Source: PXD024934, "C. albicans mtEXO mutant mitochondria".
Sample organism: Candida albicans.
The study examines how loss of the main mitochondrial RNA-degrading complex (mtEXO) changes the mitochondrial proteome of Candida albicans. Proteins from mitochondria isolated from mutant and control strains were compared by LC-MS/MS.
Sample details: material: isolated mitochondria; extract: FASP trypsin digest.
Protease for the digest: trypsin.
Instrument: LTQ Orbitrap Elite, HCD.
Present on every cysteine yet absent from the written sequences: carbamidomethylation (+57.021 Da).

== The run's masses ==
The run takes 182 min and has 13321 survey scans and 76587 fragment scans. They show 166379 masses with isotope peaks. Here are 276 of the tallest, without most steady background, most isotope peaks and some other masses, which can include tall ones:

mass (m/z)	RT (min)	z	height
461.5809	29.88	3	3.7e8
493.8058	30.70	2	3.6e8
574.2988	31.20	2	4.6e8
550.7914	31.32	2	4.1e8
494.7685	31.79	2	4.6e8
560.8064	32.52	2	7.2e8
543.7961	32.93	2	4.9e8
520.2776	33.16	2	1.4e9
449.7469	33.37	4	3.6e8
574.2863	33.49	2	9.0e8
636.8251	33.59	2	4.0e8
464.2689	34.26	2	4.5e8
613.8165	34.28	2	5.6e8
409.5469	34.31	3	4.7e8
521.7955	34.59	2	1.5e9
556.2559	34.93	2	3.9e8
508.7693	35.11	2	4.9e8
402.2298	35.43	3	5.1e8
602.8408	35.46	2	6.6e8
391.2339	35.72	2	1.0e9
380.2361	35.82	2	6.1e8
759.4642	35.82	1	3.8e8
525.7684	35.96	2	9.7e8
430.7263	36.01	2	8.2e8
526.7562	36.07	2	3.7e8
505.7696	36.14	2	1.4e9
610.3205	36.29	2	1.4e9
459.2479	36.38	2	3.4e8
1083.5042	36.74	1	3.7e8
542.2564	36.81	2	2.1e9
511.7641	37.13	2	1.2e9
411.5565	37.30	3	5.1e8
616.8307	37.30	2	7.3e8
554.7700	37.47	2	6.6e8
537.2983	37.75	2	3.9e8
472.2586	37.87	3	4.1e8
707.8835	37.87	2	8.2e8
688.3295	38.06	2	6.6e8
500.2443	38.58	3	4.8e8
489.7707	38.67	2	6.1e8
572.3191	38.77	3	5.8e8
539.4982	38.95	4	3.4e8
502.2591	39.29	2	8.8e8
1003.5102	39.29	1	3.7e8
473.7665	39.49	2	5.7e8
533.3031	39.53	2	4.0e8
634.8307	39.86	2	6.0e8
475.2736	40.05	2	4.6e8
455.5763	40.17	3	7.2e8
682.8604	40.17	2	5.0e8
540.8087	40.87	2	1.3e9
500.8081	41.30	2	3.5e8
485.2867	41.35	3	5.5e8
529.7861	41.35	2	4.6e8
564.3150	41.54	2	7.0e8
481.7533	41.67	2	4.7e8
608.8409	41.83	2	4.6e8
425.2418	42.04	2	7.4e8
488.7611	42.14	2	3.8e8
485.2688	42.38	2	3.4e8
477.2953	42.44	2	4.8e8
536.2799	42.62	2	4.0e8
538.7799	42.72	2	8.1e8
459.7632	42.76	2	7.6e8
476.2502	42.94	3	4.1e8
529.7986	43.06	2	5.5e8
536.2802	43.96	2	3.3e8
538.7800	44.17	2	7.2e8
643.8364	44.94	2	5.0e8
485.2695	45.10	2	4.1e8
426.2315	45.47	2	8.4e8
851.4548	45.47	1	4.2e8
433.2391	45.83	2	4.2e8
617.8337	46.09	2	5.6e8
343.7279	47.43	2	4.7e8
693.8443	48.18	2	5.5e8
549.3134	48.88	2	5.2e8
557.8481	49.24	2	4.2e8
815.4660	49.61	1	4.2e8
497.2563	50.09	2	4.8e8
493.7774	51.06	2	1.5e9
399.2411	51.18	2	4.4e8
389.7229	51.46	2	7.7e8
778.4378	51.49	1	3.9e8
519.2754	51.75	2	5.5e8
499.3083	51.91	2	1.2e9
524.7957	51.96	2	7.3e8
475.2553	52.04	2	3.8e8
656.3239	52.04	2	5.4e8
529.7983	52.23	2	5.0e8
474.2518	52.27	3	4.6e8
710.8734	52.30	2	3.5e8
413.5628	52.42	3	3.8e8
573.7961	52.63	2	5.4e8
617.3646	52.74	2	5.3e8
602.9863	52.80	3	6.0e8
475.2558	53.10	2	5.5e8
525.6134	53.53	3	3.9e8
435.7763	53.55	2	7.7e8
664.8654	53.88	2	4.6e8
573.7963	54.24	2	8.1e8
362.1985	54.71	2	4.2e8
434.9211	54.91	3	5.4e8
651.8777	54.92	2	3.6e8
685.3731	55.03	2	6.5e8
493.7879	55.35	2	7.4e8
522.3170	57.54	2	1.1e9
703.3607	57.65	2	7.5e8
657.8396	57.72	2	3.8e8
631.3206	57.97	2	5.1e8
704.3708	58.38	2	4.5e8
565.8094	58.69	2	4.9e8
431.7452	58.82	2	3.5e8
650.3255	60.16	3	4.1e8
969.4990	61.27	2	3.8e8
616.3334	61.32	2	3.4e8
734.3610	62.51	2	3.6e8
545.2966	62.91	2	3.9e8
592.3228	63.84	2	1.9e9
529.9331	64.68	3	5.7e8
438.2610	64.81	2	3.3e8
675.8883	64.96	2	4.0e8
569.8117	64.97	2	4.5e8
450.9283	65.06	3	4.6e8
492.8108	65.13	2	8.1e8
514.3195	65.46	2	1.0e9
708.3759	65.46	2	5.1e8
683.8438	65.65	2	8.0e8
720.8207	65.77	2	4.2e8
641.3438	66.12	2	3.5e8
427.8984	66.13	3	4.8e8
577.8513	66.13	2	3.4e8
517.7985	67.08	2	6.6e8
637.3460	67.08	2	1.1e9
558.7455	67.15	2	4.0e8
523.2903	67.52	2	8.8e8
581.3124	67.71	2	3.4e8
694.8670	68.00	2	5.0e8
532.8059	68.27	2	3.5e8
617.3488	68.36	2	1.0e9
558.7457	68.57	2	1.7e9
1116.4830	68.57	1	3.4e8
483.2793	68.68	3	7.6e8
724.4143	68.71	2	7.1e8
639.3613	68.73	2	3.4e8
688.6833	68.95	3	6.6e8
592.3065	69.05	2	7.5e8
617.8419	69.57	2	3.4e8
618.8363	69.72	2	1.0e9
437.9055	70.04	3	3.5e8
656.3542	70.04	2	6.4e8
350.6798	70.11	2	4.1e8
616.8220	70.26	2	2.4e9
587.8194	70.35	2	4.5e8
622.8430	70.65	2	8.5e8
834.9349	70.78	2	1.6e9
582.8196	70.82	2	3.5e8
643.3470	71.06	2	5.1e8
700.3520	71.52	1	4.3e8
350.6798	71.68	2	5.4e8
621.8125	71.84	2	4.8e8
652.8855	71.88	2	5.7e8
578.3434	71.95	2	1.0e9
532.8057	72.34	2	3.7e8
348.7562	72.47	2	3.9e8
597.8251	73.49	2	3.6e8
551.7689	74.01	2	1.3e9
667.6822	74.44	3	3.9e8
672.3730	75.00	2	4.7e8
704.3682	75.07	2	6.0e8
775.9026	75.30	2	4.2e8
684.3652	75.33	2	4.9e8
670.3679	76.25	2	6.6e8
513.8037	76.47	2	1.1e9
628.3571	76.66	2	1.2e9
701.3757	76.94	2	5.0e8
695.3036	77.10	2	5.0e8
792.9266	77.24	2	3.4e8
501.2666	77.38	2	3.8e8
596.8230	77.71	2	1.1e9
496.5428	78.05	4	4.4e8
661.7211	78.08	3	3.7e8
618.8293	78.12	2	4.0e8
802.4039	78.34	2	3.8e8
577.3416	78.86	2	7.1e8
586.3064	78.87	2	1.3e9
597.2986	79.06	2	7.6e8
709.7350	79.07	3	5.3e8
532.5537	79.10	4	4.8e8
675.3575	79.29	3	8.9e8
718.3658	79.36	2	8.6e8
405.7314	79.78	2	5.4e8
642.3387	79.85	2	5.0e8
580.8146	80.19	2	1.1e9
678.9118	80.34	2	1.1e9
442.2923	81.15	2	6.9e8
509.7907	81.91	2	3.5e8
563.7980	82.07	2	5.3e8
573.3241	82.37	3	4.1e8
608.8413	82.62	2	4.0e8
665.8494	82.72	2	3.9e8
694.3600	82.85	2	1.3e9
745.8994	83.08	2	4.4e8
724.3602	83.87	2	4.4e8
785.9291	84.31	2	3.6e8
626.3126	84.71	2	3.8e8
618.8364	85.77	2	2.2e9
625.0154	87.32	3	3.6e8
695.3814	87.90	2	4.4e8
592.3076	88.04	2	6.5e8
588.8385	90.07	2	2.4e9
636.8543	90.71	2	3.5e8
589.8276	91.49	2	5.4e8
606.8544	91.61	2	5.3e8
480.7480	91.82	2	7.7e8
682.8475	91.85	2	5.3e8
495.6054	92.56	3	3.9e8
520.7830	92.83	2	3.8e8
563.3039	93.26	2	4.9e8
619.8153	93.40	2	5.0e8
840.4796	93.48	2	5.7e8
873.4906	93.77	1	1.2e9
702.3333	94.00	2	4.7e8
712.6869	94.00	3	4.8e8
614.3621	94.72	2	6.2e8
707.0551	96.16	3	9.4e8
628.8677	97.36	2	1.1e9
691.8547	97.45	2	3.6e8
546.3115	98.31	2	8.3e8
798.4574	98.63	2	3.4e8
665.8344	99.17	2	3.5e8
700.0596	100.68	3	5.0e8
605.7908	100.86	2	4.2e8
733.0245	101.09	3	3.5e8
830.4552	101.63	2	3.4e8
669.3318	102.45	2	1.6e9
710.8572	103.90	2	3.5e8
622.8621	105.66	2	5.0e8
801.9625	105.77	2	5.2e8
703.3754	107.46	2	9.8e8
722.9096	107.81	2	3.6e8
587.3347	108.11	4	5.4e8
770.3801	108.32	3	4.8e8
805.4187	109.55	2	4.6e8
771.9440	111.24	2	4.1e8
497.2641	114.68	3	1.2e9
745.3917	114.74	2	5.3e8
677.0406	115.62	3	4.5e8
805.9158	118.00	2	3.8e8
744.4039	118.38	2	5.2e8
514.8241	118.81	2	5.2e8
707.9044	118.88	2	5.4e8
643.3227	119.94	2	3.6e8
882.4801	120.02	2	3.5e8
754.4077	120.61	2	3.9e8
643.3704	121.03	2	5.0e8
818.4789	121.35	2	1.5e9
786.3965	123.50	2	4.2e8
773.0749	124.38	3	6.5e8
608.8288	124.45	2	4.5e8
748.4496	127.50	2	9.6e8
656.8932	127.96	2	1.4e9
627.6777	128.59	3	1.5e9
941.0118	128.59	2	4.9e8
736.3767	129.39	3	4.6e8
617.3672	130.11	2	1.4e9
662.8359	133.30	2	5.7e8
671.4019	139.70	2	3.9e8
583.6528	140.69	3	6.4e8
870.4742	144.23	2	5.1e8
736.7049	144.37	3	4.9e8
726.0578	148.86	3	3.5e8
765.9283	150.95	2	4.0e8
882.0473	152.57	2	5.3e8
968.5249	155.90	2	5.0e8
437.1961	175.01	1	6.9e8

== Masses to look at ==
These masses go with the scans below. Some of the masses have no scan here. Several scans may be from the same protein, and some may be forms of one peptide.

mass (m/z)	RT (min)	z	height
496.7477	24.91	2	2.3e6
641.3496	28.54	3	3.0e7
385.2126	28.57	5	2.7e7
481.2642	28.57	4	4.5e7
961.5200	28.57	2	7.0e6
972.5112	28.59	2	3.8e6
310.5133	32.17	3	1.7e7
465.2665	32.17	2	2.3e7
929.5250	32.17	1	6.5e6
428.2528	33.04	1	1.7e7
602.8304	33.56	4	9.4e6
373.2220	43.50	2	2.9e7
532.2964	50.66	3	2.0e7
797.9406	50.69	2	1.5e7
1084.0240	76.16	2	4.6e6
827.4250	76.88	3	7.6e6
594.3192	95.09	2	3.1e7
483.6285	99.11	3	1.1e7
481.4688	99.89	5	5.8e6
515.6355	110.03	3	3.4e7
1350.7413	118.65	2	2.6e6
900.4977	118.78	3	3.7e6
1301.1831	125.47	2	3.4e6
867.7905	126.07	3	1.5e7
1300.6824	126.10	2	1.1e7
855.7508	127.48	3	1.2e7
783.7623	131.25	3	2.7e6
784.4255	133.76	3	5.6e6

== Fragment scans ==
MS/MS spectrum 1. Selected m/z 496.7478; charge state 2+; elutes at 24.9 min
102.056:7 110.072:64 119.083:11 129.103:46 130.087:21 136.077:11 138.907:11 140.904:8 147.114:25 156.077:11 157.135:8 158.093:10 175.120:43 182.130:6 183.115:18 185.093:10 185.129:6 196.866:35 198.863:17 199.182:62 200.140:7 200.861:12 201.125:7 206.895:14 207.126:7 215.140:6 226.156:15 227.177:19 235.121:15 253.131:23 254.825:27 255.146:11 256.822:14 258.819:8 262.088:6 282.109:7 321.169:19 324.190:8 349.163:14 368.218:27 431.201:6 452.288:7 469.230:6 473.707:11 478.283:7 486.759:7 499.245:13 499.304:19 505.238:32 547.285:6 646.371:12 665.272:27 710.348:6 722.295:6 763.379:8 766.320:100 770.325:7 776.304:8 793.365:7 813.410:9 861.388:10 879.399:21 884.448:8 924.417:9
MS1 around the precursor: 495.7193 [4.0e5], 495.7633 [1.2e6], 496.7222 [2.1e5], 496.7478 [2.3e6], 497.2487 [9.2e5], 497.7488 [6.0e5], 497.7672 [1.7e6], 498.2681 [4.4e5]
Annotated peaks: {"y1-NH3": 158.09, "y1": 175.12, "a2": 199.18, "b2": 227.18, "y7-H2O++": 431.20, "y4": 505.24, "y5": 665.27, "y6": 766.32, "y7-H2O": 861.39, "y7": 879.40}
Hits:
1. ILTCSQDR 99%
Protein: Actin-related protein 2/3 complex subunit (ARC40, A0A1D8PT60)

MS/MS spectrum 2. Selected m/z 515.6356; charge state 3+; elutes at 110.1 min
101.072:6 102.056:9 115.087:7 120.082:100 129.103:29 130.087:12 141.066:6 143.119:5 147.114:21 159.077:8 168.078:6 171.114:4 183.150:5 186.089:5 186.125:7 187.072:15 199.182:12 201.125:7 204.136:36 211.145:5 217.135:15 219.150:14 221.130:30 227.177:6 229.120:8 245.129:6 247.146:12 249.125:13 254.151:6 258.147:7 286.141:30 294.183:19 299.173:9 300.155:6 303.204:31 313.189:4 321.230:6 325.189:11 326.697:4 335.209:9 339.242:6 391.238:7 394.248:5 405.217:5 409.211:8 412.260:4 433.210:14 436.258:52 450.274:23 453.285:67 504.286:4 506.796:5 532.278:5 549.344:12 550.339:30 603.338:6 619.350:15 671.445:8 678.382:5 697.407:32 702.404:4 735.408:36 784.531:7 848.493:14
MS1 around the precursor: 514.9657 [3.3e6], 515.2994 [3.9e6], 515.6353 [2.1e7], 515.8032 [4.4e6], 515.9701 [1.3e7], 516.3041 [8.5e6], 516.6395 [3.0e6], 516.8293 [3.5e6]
Annotated peaks: {"E immonium": 102.06, "F immonium": 120.08, "y1-H2O": 129.10, "y1-NH3": 130.09, "int. LG-CO": 143.12, "y1": 147.11, "int. GE-CO": 159.08, "int. LG": 171.11, "int. PL-CO": 183.15, "y2-H2O": 186.13, "int. GE": 187.07, "int. EV-CO": 201.13, "y2": 204.14, "int. PL": 211.15, "int. PF-CO": 217.14, "int. VF-CO": 219.15, "int. EV": 229.12, "int. PF": 245.13, "int. VF": 247.15, "int. GEV": 286.14, "int. LGE": 300.16, "y3": 303.20, "b3-H2O": 321.23, "int. PLN": 325.19, "b3": 339.24, "int. GEVF": 433.21, "b4-NH3": 436.26, "y4": 450.27, "b4": 453.29, "y5": 549.34, "b5": 550.34, "y6": 678.38, "b6": 697.41, "y7": 735.41, "y8": 848.49}
Hits:
1. KPLNPFLGEVFVGK 99%
Protein: Oxysterol-binding protein (OSH4, A0A1D8PHG1)

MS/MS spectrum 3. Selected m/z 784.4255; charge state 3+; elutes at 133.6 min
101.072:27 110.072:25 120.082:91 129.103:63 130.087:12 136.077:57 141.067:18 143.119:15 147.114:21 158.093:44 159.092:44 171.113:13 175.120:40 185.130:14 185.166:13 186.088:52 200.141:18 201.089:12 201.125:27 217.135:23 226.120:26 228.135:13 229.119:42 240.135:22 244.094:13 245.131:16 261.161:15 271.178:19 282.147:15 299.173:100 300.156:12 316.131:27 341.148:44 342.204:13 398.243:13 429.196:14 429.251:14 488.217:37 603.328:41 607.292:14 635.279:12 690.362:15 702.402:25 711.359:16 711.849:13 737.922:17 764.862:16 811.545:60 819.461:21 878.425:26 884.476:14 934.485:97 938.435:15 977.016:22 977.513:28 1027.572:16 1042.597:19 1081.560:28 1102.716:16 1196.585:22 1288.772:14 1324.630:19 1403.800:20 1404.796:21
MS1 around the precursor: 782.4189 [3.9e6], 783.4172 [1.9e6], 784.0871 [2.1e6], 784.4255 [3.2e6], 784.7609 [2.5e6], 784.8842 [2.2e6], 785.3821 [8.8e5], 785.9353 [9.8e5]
Annotated peaks: {"Y immonium": 136.08, "a2": 158.09, "W immonium": 159.09, "y1": 175.12, "b2": 186.09, "int. AN(deam)G": 244.09, "a3": 271.18, "b3-NH3": 282.15, "b3": 299.17, "b4": 398.24, "y12++": 702.40, "y13++": 737.92, "y7": 811.55, "y14++": 819.46, "y16++": 977.02, "y16++ 13C": 977.51, "y9": 1102.72, "y11": 1288.77, "y12": 1403.80, "y12 13C": 1404.80}
Hits:
1. NALVWEYAN(deam)GEYKPTLVLLR isolated at M+1 85%
Protein: Actin-related protein 2/3 complex subunit (ARC40, A0A1D8PT60)

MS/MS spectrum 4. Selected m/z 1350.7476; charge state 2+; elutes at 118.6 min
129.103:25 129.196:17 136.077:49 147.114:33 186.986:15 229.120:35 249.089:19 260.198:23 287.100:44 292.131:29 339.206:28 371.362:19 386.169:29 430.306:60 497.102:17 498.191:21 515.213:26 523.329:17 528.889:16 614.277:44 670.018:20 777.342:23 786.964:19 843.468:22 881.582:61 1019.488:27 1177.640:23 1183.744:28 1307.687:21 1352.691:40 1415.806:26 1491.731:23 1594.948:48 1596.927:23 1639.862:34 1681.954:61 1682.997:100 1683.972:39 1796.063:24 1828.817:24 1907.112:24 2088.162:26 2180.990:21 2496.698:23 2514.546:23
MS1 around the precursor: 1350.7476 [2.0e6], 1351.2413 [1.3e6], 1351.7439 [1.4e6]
Annotated peaks: {"y1-H2O": 129.10, "Y immonium": 136.08, "y1": 147.11, "int. VE": 229.12, "y2": 260.20, "b3": 287.10, "int. YQ": 292.13, "int. PQL": 339.21, "b4": 386.17, "y4": 430.31, "b5-NH3": 498.19, "b5": 515.21, "int. PQLIA": 523.33, "b6": 614.28, "b7": 777.34, "y8": 881.58, "y11": 1183.74, "y15": 1594.95}
Hits:
1. GNDVEVYQISPSNLSSKPQLIAVLK isolated at M+1 90%
2. GNDVEVYQISPSN(deam)LSSKPQLIAVLK 5%
The 1 Da shift has two readings: isotope or deamidation.
Protein: Actin-related protein 2/3 complex subunit (ARC40, A0A1D8PT60)

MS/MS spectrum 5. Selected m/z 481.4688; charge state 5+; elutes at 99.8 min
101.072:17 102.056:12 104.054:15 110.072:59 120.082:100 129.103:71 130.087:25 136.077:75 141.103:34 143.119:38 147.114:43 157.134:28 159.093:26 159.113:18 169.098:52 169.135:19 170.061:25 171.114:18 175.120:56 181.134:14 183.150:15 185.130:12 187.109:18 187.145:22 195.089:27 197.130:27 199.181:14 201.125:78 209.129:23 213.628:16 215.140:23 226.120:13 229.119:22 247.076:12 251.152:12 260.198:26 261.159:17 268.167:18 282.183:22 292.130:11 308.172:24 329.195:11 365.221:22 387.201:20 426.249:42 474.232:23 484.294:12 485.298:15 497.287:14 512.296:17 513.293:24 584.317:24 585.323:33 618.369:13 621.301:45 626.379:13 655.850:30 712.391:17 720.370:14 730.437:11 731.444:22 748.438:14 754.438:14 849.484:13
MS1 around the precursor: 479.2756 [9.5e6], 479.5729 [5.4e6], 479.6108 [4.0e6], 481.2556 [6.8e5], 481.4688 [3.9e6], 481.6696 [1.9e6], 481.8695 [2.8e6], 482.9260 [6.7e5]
Annotated peaks: {"Q immonium": 101.07, "H immonium": 110.07, "F immonium": 120.08, "Y immonium": 136.08, "a2": 169.14, "y1": 175.12, "b2": 197.13, "b3": 268.17, "int. PAI": 282.18, "int. LGH": 308.17, "y3": 387.20, "y4": 474.23, "y5": 621.30, "y11++": 655.85, "y12++": 712.39, "y6": 720.37}
Hits:
1. VPAIYQLGHLPIKDHVFSPDR isolated at M+1 90%
Protein: Actin-related protein 2/3 complex subunit (ARC40, A0A1D8PT60)

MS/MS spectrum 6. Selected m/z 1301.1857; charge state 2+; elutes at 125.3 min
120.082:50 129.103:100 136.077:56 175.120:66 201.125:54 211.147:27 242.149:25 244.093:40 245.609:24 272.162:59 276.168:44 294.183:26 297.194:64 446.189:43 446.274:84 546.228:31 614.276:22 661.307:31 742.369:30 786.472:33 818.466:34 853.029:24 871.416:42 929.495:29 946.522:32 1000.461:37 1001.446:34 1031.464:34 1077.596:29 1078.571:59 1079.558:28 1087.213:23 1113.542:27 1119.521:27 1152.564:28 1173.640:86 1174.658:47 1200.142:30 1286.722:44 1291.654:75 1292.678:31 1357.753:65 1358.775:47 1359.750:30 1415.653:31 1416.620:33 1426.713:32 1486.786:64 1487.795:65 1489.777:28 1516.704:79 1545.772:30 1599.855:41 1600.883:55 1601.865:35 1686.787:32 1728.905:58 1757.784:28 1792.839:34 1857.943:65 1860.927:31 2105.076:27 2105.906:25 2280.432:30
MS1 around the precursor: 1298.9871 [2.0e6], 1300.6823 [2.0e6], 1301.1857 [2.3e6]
Annotated peaks: {"y1": 175.12, "int. AVT": 272.16, "y2": 276.17, "int. PAK": 297.19, "b4": 446.19, "y4": 446.27, "b6": 614.28, "b7": 742.37, "y7": 818.47, "b8": 871.42, "y16++": 929.50, "y8": 946.52, "b9": 1000.46, "y19++": 1077.60, "b10": 1113.54, "y10": 1173.64, "y11": 1286.72, "parent-NH3++": 1291.65, "y12": 1357.75, "b13": 1426.71, "y13": 1486.79, "y13 13C": 1487.80, "y15": 1728.91, "y16": 1857.94}
Hits:
1. TTENPAKEEIEAINLQQMIAVTR isolated at M+2 99%
Protein: Oxysterol-binding protein (OSH4, A0A1D8PHG1)

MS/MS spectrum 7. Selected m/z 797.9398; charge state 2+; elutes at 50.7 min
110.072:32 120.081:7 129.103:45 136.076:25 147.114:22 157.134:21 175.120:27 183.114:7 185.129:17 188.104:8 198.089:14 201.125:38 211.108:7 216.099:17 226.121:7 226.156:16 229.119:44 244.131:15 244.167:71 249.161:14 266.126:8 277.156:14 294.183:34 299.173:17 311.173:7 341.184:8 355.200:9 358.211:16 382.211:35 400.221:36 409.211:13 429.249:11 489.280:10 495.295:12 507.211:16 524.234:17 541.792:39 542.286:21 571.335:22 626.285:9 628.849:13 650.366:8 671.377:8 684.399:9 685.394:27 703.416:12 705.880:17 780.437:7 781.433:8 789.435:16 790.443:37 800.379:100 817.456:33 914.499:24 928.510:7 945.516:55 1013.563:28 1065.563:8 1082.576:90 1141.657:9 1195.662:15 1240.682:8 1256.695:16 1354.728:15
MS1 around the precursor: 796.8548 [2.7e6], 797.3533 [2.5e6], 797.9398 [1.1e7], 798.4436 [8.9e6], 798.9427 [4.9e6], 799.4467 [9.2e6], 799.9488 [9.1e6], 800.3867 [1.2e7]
Annotated peaks: {"H immonium": 110.07, "a2": 157.13, "y1": 175.12, "b2": 185.13, "b3": 299.17, "y3-NH3": 358.21, "b4-H2O": 382.21, "b4": 400.22, "y4": 489.28, "b5-H2O": 495.30, "y9++": 541.79, "b6": 650.37, "y6": 703.42, "y12++": 705.88, "parent-NH3++": 789.44, "y7": 817.46, "y8": 945.52, "y9": 1082.58, "y10": 1195.66}
Hits:
1. ALNTIHQNTINSIR 99%
Protein: Actin-related protein 2/3 complex subunit (ARC40, A0A1D8PT60)

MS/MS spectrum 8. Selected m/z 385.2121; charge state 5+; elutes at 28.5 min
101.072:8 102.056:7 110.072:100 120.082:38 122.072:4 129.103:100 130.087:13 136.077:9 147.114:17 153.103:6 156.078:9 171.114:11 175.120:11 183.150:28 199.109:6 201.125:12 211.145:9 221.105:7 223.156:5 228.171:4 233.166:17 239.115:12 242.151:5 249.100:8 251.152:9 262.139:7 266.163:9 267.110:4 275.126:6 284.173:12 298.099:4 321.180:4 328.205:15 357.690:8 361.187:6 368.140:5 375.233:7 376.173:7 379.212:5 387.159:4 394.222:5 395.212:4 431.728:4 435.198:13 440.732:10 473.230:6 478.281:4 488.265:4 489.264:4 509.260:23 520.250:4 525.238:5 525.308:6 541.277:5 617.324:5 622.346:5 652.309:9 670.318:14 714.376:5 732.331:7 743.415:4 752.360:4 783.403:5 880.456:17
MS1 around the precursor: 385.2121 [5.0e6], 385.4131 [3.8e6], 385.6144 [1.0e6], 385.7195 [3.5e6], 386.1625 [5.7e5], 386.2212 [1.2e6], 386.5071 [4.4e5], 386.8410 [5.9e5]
Annotated peaks: {"Q immonium": 101.07, "E immonium": 102.06, "H immonium": 110.07, "y1-H2O": 129.10, "y1-NH3": 130.09, "y1": 147.11, "a2": 171.11, "b2": 199.11, "y4-H2O++": 262.14, "y2-H2O": 266.16, "y2": 284.17, "int. THH": 376.17, "int. HLQ": 379.21, "y3-H2O": 394.22, "y7-H2O++": 431.73, "y7++": 440.73, "int. PTHH": 473.23, "int. HLQV": 478.28, "y4": 541.28, "y5-H2O": 652.31, "y5": 670.32, "int. PTHHLQ": 714.38, "y12++": 743.42, "y6": 783.40, "y7": 880.46}
Hits:
1. TPTHHLQVKPIEEQHK 99%
Protein: Oxysterol-binding protein (OSH4, A0A1D8PHG1)

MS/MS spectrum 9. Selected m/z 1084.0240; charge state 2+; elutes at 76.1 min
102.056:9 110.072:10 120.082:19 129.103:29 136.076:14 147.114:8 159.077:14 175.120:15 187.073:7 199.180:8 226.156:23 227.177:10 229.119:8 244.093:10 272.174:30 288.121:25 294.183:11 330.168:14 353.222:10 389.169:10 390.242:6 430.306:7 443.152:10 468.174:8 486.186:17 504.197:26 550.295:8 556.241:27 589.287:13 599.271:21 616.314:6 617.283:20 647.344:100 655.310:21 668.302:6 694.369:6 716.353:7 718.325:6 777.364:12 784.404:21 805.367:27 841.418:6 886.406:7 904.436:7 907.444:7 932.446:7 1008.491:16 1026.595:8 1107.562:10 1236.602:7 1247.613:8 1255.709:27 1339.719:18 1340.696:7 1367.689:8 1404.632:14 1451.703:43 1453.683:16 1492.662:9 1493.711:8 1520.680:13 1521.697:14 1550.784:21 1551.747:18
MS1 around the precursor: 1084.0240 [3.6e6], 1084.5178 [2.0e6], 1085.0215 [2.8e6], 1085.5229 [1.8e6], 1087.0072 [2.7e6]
Annotated peaks: {"E immonium": 102.06, "H immonium": 110.07, "Y immonium": 136.08, "b2": 159.08, "int. GE": 187.07, "int. DL": 229.12, "b3": 288.12, "int. PPV": 294.18, "int. TDL": 330.17, "b4": 389.17, "b5-H2O": 486.19, "b5": 504.20, "y5": 550.30, "a6": 589.29, "b6-H2O": 599.27, "b6": 617.28, "y6": 647.34, "b7": 716.35, "y7": 784.40, "b17++": 907.44, "y9": 1008.49, "y10": 1107.56, "y13": 1451.70, "y14": 1550.78}
Hits:
1. TGETDLVSEQVSHHPPVTAY 99%
Protein: Oxysterol-binding protein (OSH4, A0A1D8PHG1)

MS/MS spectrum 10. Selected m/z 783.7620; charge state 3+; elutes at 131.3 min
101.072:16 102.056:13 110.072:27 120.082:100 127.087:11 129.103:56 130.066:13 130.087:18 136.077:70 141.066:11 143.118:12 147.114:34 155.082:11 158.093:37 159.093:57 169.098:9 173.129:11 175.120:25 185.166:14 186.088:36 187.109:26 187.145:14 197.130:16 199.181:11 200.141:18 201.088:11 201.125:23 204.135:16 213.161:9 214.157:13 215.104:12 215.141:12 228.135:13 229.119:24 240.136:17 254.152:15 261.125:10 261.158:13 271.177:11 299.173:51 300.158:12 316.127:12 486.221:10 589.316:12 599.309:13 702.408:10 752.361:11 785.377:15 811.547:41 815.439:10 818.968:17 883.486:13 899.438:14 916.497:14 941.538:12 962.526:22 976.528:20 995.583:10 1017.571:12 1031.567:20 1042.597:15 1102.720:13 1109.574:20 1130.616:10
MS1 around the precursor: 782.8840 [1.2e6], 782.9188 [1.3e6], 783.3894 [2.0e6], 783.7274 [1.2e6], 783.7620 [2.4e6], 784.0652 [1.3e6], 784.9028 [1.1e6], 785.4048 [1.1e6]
Annotated peaks: {"E immonium": 102.06, "Y immonium": 136.08, "a2": 158.09, "W immonium": 159.09, "y1": 175.12, "b2": 186.09, "a3": 271.18, "b3": 299.17, "y7": 811.55, "y14++": 818.97, "y15++": 883.49, "y16++": 976.53, "y9": 1102.72}
Hits:
1. NALVWEYANGEYKPTLVLLR 90%
Protein: Actin-related protein 2/3 complex subunit (ARC40, A0A1D8PT60)

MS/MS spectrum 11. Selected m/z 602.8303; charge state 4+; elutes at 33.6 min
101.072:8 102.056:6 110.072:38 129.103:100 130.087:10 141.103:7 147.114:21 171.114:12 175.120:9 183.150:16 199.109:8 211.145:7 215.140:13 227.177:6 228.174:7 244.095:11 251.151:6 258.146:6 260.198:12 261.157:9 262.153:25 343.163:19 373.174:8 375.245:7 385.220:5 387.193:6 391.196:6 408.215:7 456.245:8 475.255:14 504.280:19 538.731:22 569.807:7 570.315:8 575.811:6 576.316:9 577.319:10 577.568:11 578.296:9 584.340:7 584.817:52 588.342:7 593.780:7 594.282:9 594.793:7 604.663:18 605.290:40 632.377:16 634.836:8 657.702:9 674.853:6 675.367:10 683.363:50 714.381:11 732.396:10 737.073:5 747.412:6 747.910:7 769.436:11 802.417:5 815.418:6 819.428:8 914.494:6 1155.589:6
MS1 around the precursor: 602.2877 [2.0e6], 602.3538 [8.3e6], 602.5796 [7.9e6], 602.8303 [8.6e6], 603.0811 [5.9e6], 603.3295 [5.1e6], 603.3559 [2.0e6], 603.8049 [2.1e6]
Annotated peaks: {"Q immonium": 101.07, "E immonium": 102.06, "H immonium": 110.07, "a2": 171.11, "y1": 175.12, "b2": 199.11, "y2": 262.15, "y6++": 385.22, "y3": 391.20, "b7++": 408.22, "y4": 504.28, "y19++++": 577.32, "y19++++ 13C": 577.57, "y9++": 578.30, "y5": 632.38, "y10++": 634.84, "y16+++": 657.70, "y11-NH3++": 674.85, "y11++": 683.36, "y18+++": 737.07, "y12++": 747.41, "y12++ 13C": 747.91, "y6": 769.44, "b7": 815.42, "b8": 914.49, "y9": 1155.59}
Hits:
1. TPTHHLQVKPIEEQHKLESR isolated at M+1 99%
Protein: Oxysterol-binding protein (OSH4, A0A1D8PHG1)

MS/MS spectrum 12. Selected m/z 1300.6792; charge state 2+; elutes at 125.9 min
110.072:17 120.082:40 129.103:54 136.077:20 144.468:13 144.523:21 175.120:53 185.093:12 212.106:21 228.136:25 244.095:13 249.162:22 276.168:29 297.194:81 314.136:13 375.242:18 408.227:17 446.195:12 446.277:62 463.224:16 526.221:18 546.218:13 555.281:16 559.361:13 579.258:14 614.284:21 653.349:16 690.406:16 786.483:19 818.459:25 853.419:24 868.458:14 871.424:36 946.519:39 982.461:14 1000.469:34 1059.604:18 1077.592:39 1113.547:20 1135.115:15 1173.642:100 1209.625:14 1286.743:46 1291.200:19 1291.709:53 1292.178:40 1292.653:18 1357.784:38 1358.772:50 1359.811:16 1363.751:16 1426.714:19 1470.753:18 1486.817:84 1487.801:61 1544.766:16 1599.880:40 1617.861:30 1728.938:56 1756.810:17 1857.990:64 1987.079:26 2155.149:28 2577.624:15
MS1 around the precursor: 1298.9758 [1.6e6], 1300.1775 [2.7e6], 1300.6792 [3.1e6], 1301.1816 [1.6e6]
Annotated peaks: {"y1": 175.12, "b2-H2O": 185.09, "int. NP": 212.11, "int. IN": 228.14, "int. EN": 244.10, "y2": 276.17, "int. PAK": 297.19, "b3-H2O": 314.14, "y3": 375.24, "b4": 446.20, "y4": 446.28, "b5-NH3": 526.22, "int. PAKEE": 555.28, "y5": 559.36, "b6": 614.28, "y6": 690.41, "y7": 818.46, "b8-H2O": 853.42, "b8": 871.42, "y8": 946.52, "b9-H2O": 982.46, "b9": 1000.47, "y9": 1059.60, "y19++": 1077.59, "b10": 1113.55, "y10": 1173.64, "y11": 1286.74, "parent-H2O++": 1291.20, "parent-H2O++ 13C": 1291.71, "y12": 1357.78, "b13": 1426.71, "y13": 1486.82, "y14": 1599.88, "y15": 1728.94, "y16": 1857.99}
Hits:
1. TTENPAKEEIEAINLQQMIAVTR isolated at M+1 99%
Protein: Oxysterol-binding protein (OSH4, A0A1D8PHG1)

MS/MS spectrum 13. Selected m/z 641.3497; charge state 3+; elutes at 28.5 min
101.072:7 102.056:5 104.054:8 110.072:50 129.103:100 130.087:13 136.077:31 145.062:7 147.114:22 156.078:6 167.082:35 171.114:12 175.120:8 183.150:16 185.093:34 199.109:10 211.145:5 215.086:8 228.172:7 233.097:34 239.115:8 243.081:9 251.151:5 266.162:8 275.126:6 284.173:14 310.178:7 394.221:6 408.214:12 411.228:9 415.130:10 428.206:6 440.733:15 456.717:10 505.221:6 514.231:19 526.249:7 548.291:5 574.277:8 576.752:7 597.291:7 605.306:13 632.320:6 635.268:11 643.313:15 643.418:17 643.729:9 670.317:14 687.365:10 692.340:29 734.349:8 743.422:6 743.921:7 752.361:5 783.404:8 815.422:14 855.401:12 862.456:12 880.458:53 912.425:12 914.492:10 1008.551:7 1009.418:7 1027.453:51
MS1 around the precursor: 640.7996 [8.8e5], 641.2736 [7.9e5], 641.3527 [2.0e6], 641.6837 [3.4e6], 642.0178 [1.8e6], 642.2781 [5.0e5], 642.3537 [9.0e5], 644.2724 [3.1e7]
Same neutral mass as scan 8, at another charge and at about the same time. Recurring here: scan 8's b2, y1, y2, y5, y6, y7, y7++ and y12++.
Annotated peaks: {"Q immonium": 101.07, "E immonium": 102.06, "H immonium": 110.07, "y1-H2O": 129.10, "y1-NH3": 130.09, "y1": 147.11, "a2": 171.11, "b2": 199.11, "y2-H2O": 266.16, "y2": 284.17, "y3-H2O": 394.22, "b7++": 408.21, "y7++": 440.73, "b5": 574.28, "int. PIEEQ": 597.29, "y5": 670.32, "b6": 687.37, "int. PIEEQH": 734.35, "y12++": 743.42, "y12++ 13C": 743.92, "y6": 783.40, "b7": 815.42, "y7": 880.46, "b8": 914.49, "y8": 1008.55}
Hits:
1. TPTHHLQVKPIEEQHK 99%
Protein: Oxysterol-binding protein (OSH4, A0A1D8PHG1)

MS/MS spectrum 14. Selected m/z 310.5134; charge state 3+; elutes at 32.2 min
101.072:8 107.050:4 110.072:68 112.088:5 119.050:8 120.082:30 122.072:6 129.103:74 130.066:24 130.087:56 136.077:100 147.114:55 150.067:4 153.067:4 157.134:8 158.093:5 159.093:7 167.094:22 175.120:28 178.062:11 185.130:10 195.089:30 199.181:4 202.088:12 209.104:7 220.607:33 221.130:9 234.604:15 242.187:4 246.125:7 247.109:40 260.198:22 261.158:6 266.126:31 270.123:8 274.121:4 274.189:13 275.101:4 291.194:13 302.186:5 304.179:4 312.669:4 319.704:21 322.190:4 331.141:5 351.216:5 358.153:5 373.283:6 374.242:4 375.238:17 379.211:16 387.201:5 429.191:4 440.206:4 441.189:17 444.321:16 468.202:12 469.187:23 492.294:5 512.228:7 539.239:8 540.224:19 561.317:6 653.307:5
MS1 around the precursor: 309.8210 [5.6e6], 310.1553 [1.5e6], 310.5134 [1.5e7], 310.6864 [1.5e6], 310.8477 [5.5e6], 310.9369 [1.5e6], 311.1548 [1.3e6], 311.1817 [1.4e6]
Annotated peaks: {"a1": 101.07, "H immonium": 110.07, "y1-H2O": 129.10, "y1-NH3": 130.09, "Y immonium": 136.08, "y1": 147.11, "int. AL-CO": 157.13, "int. GH-CO": 167.09, "int. AL": 185.13, "int. GH": 195.09, "int. HA": 209.10, "b4-H2O++": 234.60, "y2-H2O": 242.19, "y2": 260.20, "int. GHA": 266.13, "b5-H2O++": 270.12, "b2-H2O": 274.12, "b2-NH3": 275.10, "y5++": 291.19, "y6++": 319.70, "int. HAL": 322.19, "b3-H2O": 331.14, "int. YGH": 358.15, "y3": 373.28, "int. GHAL": 379.21, "int. YGHA": 429.19, "y4": 444.32, "b4-H2O": 468.20, "b4-NH3": 469.19, "b5-H2O": 539.24, "b5-NH3": 540.22, "b6-NH3": 653.31}
Hits:
1. QYGHALLK 99%
Protein: Oxysterol-binding protein (OSH4, A0A1D8PHG1)

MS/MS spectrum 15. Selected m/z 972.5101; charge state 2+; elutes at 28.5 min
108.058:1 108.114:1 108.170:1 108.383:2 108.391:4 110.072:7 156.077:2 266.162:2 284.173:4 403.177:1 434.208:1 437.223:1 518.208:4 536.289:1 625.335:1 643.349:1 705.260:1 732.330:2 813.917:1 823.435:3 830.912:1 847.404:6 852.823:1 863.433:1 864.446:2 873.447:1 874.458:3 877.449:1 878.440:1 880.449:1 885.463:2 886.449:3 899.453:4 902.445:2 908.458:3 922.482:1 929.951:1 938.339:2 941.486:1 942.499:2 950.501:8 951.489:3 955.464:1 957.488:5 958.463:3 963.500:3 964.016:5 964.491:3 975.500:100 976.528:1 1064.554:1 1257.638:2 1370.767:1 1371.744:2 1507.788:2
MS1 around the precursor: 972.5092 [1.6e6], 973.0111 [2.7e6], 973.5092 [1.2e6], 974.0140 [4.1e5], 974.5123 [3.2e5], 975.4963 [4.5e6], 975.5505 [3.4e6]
Annotated peaks: {"H immonium": 110.07, "y2-H2O": 266.16, "y2": 284.17, "b4": 437.22, "y13-H2O++": 813.92, "b14++": 830.91, "y14-H2O++": 864.45, "y14++": 873.45, "b15++": 899.45, "y7": 902.45, "parent-H2O++": 963.50, "y10": 1257.64, "y11": 1370.77, "y12": 1507.79}
Hits:
1. TPTHHLQVKPIEEQHK, carrying a sodium ion in place of a proton (+21.982 Da) at an undetermined site 40%
Protein: Oxysterol-binding protein (OSH4, A0A1D8PHG1), if the peptide is right

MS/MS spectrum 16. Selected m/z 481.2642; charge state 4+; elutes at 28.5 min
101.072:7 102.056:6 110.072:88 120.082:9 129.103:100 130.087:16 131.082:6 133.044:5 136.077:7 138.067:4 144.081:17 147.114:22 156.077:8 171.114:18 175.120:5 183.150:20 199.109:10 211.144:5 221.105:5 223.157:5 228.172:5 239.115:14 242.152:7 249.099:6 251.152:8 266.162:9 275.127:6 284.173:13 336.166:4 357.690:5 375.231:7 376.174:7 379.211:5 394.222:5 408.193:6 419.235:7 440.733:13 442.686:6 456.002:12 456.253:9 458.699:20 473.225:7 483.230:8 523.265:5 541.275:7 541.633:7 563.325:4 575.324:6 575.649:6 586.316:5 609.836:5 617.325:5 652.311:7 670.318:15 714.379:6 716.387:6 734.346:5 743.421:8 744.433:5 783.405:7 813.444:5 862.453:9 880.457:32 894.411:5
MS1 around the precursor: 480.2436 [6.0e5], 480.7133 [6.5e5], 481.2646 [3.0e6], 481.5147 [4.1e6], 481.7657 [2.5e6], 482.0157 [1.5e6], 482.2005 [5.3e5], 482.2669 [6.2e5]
Same neutral mass as scan 13, in a different charge state and at about the same time. Recurring here: that scan's b2, y1, y2, y5, y6, y7, y7++ and y12++.
Annotated peaks: {"Q immonium": 101.07, "E immonium": 102.06, "H immonium": 110.07, "y1-H2O": 129.10, "y1-NH3": 130.09, "y1": 147.11, "a2": 171.11, "int. PI-CO": 183.15, "b2": 199.11, "int. PI": 211.14, "int. TH-H2O": 221.11, "int. HL-CO": 223.16, "int. VK": 228.17, "int. TH": 239.12, "int. LQ": 242.15, "int. HL": 251.15, "y2-H2O": 266.16, "int. HH": 275.13, "y2": 284.17, "int. PTH": 336.17, "int. THH": 376.17, "int. HLQ": 379.21, "y3-H2O": 394.22, "y7++": 440.73, "y15++++": 456.00, "y15++++ 13C": 456.25, "int. PTHH": 473.23, "y4-H2O": 523.27, "y4": 541.28, "y13+++": 541.63, "int. PTHHL": 586.32, "y10-NH3++": 609.84, "y5-H2O": 652.31, "y5": 670.32, "int. PIEEQH": 734.35, "y12++": 743.42, "y6": 783.41, "y7": 880.46}
Hits:
1. TPTHHLQVKPIEEQHK 99%
Protein: Oxysterol-binding protein (OSH4, A0A1D8PHG1)

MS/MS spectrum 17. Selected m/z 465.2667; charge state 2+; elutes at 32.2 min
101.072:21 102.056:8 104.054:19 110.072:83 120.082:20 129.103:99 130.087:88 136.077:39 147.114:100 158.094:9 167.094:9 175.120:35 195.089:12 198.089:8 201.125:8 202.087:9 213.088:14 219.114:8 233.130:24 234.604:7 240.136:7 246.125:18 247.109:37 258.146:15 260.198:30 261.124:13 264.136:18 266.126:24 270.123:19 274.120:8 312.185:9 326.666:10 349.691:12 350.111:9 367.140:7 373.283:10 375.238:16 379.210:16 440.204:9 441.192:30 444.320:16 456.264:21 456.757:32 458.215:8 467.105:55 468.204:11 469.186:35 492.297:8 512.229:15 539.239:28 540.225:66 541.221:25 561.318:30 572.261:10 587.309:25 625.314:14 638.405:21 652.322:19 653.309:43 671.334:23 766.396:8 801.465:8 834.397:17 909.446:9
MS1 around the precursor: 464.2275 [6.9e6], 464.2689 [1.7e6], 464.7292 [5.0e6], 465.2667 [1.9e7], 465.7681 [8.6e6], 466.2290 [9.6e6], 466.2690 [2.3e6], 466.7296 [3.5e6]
The same neutral mass as scan 14, at another charge and at about the same time. Shared peaks include that scan's y1, y2, y3 and y4.
Annotated peaks: {"a1": 101.07, "H immonium": 110.07, "y1-H2O": 129.10, "y1-NH3": 130.09, "Y immonium": 136.08, "y1": 147.11, "int. GH-CO": 167.09, "int. GH": 195.09, "b4-H2O++": 234.60, "y2": 260.20, "a2": 264.14, "int. GHA": 266.13, "b5-H2O++": 270.12, "b2-H2O": 274.12, "b6-H2O++": 326.67, "y3": 373.28, "int. GHAL": 379.21, "y4": 444.32, "parent-H2O++": 456.26, "parent-NH3++": 456.76, "b4-H2O": 468.20, "b4-NH3": 469.19, "b5-H2O": 539.24, "b5-NH3": 540.23, "y6": 638.41, "b6-H2O": 652.32, "b6-NH3": 653.31, "b7-NH3": 766.40, "y7": 801.47}
Hits:
1. QYGHALLK 99%
Protein: Oxysterol-binding protein (OSH4, A0A1D8PHG1)

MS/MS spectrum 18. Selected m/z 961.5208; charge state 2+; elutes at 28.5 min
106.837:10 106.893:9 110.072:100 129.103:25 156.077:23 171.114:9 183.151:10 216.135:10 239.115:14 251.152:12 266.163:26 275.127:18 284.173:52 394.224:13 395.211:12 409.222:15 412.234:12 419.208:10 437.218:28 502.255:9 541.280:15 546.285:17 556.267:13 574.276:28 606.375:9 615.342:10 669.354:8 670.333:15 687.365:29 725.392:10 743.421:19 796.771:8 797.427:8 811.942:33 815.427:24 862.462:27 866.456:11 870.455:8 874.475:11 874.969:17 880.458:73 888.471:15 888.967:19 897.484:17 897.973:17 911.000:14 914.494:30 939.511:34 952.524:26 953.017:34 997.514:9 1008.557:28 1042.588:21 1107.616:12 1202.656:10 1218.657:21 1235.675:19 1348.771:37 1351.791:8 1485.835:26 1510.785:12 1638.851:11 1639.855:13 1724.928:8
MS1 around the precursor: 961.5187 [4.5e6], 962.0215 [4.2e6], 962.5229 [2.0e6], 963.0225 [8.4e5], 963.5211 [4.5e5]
The same neutral mass as scan 13, in a different charge state and at about the same time. The peaks in common include that scan's b6, b7, b8, y2, y5, y7, y8 and y12++.
Annotated peaks: {"H immonium": 110.07, "y1-H2O": 129.10, "a2": 171.11, "int. TH": 239.12, "int. HL": 251.15, "y2-H2O": 266.16, "int. HH": 275.13, "y2": 284.17, "y3-H2O": 394.22, "y3-NH3": 395.21, "a4": 409.22, "y3": 412.23, "b4-H2O": 419.21, "b4": 437.22, "y4": 541.28, "a5": 546.29, "b5-H2O": 556.27, "b5": 574.28, "b6-H2O": 669.35, "y5": 670.33, "b6": 687.37, "y12++": 743.42, "b7-H2O": 797.43, "y13++": 811.94, "b7": 815.43, "y14++": 862.46, "y7": 880.46, "b15++": 888.47, "b15++ 13C": 888.97, "y15++": 911.00, "b8": 914.49, "parent-H2O++": 952.52, "parent-NH3++": 953.02, "y8": 1008.56, "b9": 1042.59, "y9": 1107.62, "y10-NH3": 1218.66, "y10": 1235.68, "y11": 1348.77, "y12": 1485.84, "b13": 1510.79, "b14": 1638.85, "b14 13C": 1639.86}
Hits:
1. TPTHHLQVKPIEEQHK 99%
Protein: Oxysterol-binding protein (OSH4, A0A1D8PHG1)

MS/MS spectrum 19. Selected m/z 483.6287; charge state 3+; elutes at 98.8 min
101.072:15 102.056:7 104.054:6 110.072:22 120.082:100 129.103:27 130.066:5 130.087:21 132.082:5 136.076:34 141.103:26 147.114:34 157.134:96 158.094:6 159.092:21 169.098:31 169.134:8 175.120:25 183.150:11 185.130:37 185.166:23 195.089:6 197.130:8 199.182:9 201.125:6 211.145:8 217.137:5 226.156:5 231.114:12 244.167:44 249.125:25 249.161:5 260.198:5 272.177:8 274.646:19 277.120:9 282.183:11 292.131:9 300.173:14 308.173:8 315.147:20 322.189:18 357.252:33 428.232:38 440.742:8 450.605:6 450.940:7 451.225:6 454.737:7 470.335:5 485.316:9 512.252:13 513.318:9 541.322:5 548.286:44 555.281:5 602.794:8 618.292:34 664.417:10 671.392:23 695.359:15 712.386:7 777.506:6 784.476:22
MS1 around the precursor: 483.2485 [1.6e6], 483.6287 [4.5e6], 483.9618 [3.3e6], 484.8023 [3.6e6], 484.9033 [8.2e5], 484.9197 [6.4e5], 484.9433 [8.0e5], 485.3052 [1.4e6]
Annotated peaks: {"Q immonium": 101.07, "H immonium": 110.07, "y1-H2O": 129.10, "y1-NH3": 130.09, "Y immonium": 136.08, "y1": 147.11, "a2": 169.13, "b2": 197.13, "y2": 260.20, "y3": 357.25, "y12+++": 450.61, "y12+++ 13C": 450.94, "y4": 470.34, "y6": 664.42, "y7": 777.51}
Hits:
1. VPAIYQLGHLPIK 99%
Protein: Actin-related protein 2/3 complex subunit (ARC40, A0A1D8PT60)

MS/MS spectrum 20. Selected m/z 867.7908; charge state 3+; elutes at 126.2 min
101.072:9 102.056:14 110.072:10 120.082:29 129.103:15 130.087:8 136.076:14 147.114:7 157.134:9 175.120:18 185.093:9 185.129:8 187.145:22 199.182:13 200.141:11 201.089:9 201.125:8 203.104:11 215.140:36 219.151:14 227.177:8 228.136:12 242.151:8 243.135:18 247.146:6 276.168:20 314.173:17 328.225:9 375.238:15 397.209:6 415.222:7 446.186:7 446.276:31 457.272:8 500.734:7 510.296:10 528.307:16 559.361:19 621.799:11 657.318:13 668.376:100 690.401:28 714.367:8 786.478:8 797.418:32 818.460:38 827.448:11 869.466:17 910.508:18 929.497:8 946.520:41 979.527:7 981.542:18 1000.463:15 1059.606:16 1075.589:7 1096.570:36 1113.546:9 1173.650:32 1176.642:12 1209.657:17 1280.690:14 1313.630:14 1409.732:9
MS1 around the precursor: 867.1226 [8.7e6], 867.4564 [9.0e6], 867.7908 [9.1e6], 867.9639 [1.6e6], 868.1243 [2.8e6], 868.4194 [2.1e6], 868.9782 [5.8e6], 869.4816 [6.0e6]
Annotated peaks: {"Q immonium": 101.07, "E immonium": 102.06, "y1": 175.12, "b2-H2O": 185.09, "b2": 203.10, "y2": 276.17, "int. IEA": 314.17, "y3": 375.24, "b4": 446.19, "y4": 446.28, "b9++": 500.73, "y5": 559.36, "b11++": 621.80, "b12++": 657.32, "y6": 690.40, "y7": 818.46, "y16++": 929.50, "y8": 946.52, "b9": 1000.46, "y9": 1059.61, "b10": 1113.55, "y10": 1173.65, "b12": 1313.63}
Hits:
1. TTENPAKEEIEAINLQQMIAVTR isolated at M+2 99%
Protein: Oxysterol-binding protein (OSH4, A0A1D8PHG1)

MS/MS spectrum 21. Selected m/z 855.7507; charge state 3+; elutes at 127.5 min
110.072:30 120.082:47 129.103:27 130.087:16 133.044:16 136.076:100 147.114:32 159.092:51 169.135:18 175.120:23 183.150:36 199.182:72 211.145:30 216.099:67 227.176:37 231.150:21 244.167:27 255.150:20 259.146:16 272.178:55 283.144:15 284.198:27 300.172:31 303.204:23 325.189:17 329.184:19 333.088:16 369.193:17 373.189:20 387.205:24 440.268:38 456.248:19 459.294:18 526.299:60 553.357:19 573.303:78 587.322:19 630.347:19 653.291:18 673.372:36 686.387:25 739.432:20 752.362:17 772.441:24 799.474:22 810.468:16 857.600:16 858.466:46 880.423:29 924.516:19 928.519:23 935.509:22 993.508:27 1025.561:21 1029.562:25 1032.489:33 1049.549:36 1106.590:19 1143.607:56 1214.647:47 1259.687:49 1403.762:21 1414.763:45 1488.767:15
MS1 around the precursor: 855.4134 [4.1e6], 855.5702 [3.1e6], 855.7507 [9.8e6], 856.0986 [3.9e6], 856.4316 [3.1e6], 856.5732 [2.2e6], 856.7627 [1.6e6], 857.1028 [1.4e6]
Annotated peaks: {"H immonium": 110.07, "F immonium": 120.08, "y1-H2O": 129.10, "y1-NH3": 130.09, "C(cam) immonium": 133.04, "Y immonium": 136.08, "y1": 147.11, "W immonium": 159.09, "a2": 183.15, "b2": 211.15, "y3": 303.20, "int. CGD": 333.09, "int. PFQ": 373.19, "y4": 440.27, "b5": 587.32, "y6": 739.43, "y7": 810.47, "y8": 924.52, "y9": 1025.56, "b9": 1032.49}
Hits:
1. LPFQTLCGDYTNETNAWIHGVK isolated at M+1 98%
Protein: Actin-related protein 2/3 complex subunit (ARC40, A0A1D8PT60)

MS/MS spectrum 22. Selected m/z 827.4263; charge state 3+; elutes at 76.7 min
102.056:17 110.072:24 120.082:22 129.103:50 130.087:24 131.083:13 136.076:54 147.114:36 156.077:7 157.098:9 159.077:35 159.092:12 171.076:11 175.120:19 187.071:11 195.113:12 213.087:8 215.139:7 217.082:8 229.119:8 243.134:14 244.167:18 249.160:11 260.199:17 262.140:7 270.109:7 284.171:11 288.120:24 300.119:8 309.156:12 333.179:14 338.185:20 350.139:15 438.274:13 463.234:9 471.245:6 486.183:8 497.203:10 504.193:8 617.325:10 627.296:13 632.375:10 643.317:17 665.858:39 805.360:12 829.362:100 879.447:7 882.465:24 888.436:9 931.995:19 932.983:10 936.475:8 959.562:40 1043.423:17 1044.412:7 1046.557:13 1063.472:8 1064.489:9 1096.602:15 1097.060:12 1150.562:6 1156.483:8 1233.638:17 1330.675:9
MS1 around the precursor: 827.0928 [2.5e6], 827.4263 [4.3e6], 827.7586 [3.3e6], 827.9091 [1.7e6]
Annotated peaks: {"E immonium": 102.06, "H immonium": 110.07, "y1-H2O": 129.10, "y1-NH3": 130.09, "a2": 131.08, "Y immonium": 136.08, "y1": 147.11, "b2": 159.08, "y2": 260.20, "b3-H2O": 270.11, "b3": 288.12, "b5-H2O": 486.18, "b5": 504.19, "y16++": 882.47, "y17++": 932.00, "y9": 959.56, "y10": 1096.60}
Hits:
1. TGETDLVSEQVSHHPPVTAYAIK isolated at M+1 90%
Protein: Oxysterol-binding protein (OSH4, A0A1D8PHG1)

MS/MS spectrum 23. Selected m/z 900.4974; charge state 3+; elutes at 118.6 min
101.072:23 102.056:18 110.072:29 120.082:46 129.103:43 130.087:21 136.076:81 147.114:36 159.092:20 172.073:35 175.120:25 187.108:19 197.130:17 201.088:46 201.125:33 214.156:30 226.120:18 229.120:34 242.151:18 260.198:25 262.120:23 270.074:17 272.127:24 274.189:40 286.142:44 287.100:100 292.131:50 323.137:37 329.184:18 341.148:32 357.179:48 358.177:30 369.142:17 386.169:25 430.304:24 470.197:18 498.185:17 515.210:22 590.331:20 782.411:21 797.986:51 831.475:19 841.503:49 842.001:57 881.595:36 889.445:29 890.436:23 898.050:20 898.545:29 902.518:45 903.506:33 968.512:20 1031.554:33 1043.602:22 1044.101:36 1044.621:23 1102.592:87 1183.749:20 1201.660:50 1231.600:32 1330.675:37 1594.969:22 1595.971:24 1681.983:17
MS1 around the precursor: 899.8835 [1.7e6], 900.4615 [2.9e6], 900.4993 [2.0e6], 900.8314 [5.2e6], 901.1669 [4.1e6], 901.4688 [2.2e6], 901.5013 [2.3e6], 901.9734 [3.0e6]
Annotated peaks: {"Q immonium": 101.07, "E immonium": 102.06, "y1-H2O": 129.10, "y1-NH3": 130.09, "Y immonium": 136.08, "y1": 147.11, "b2": 172.07, "y2": 260.20, "b3-NH3": 270.07, "int. SPS": 272.13, "b3": 287.10, "int. QIS": 329.18, "a4": 358.18, "b4-NH3": 369.14, "b4": 386.17, "y4": 430.30, "b5-NH3": 498.19, "b5": 515.21, "y15++": 797.99, "y16++": 841.50, "y16++ 13C": 842.00, "y8": 881.60, "y17++": 898.05, "y17++ 13C": 898.55, "y19++": 1043.60, "y19++ 13C": 1044.10, "y11": 1183.75, "y15": 1594.97, "y15 13C": 1595.97, "y16": 1681.98}
Hits:
1. GNDVEVYQISPSNLSSKPQLIAVLK 99%
Protein: Actin-related protein 2/3 complex subunit (ARC40, A0A1D8PT60)
Probably co-isolated: GDLAIVDNLSENGLDVR (2+), giving y1 175.12, y2 274.19, b3 286.14, b4 357.18, y8 889.45, y11 1231.60, y12 1330.68

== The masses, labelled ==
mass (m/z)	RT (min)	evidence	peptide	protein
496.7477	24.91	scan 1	ILTCSQDR	ARC40
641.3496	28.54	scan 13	TPTHHLQVKPIEEQHK	OSH4
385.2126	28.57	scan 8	TPTHHLQVKPIEEQHK	OSH4
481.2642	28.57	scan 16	TPTHHLQVKPIEEQHK	OSH4
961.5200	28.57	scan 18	TPTHHLQVKPIEEQHK	OSH4
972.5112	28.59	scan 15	TPTHHLQVKPIEEQHK and a sodium ion in place of a proton (+21.982 Da), position not fixed by the fragments (only a guess)	OSH4, if the peptide is right
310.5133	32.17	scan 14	QYGHALLK	OSH4
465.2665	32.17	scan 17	QYGHALLK	OSH4
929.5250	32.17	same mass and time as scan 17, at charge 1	QYGHALLK	OSH4
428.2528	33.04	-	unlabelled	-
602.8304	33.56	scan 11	TPTHHLQVKPIEEQHKLESR isolated at M+1	OSH4
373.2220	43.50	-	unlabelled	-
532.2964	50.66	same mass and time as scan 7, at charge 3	ALNTIHQNTINSIR	ARC40
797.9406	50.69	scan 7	ALNTIHQNTINSIR	ARC40
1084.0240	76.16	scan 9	TGETDLVSEQVSHHPPVTAY	OSH4
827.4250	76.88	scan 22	TGETDLVSEQVSHHPPVTAYAIK isolated at M+1	OSH4
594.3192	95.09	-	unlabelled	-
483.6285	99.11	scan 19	VPAIYQLGHLPIK	ARC40
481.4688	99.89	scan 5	VPAIYQLGHLPIKDHVFSPDR isolated at M+1	ARC40
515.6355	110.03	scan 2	KPLNPFLGEVFVGK	OSH4
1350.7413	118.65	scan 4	GNDVEVYQISPSNLSSKPQLIAVLK isolated at M+1	ARC40
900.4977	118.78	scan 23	GNDVEVYQISPSNLSSKPQLIAVLK	ARC40
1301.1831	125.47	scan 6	TTENPAKEEIEAINLQQMIAVTR isolated at M+2	OSH4
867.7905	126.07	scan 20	TTENPAKEEIEAINLQQMIAVTR isolated at M+2	OSH4
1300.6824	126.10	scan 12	TTENPAKEEIEAINLQQMIAVTR isolated at M+1	OSH4
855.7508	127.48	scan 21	LPFQTLCGDYTNETNAWIHGVK isolated at M+1	ARC40
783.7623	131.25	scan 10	NALVWEYANGEYKPTLVLLR	ARC40
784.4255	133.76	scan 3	NALVWEYAN(deam)GEYKPTLVLLR isolated at M+1	ARC40

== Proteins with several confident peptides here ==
- Scans 1, 3, 4, 5, 7, 10, 19, 21 and 23: 7 peptides of Actin-related protein 2/3 complex subunit (ARC40, A0A1D8PT60). These scans cover residues 4-24, 32-56, 74-101, 196-217 and 350-363 of its 384 residues.
- Scans 2, 6, 8, 9, 11, 12, 13, 14, 16, 17, 18, 20 and 22: 7 peptides of Oxysterol-binding protein (OSH4, A0A1D8PHG1). These scans cover residues 68-90, 112-125, 131-153, 180-187 and 298-317 of its 430 residues. Scan 15 may belong here too.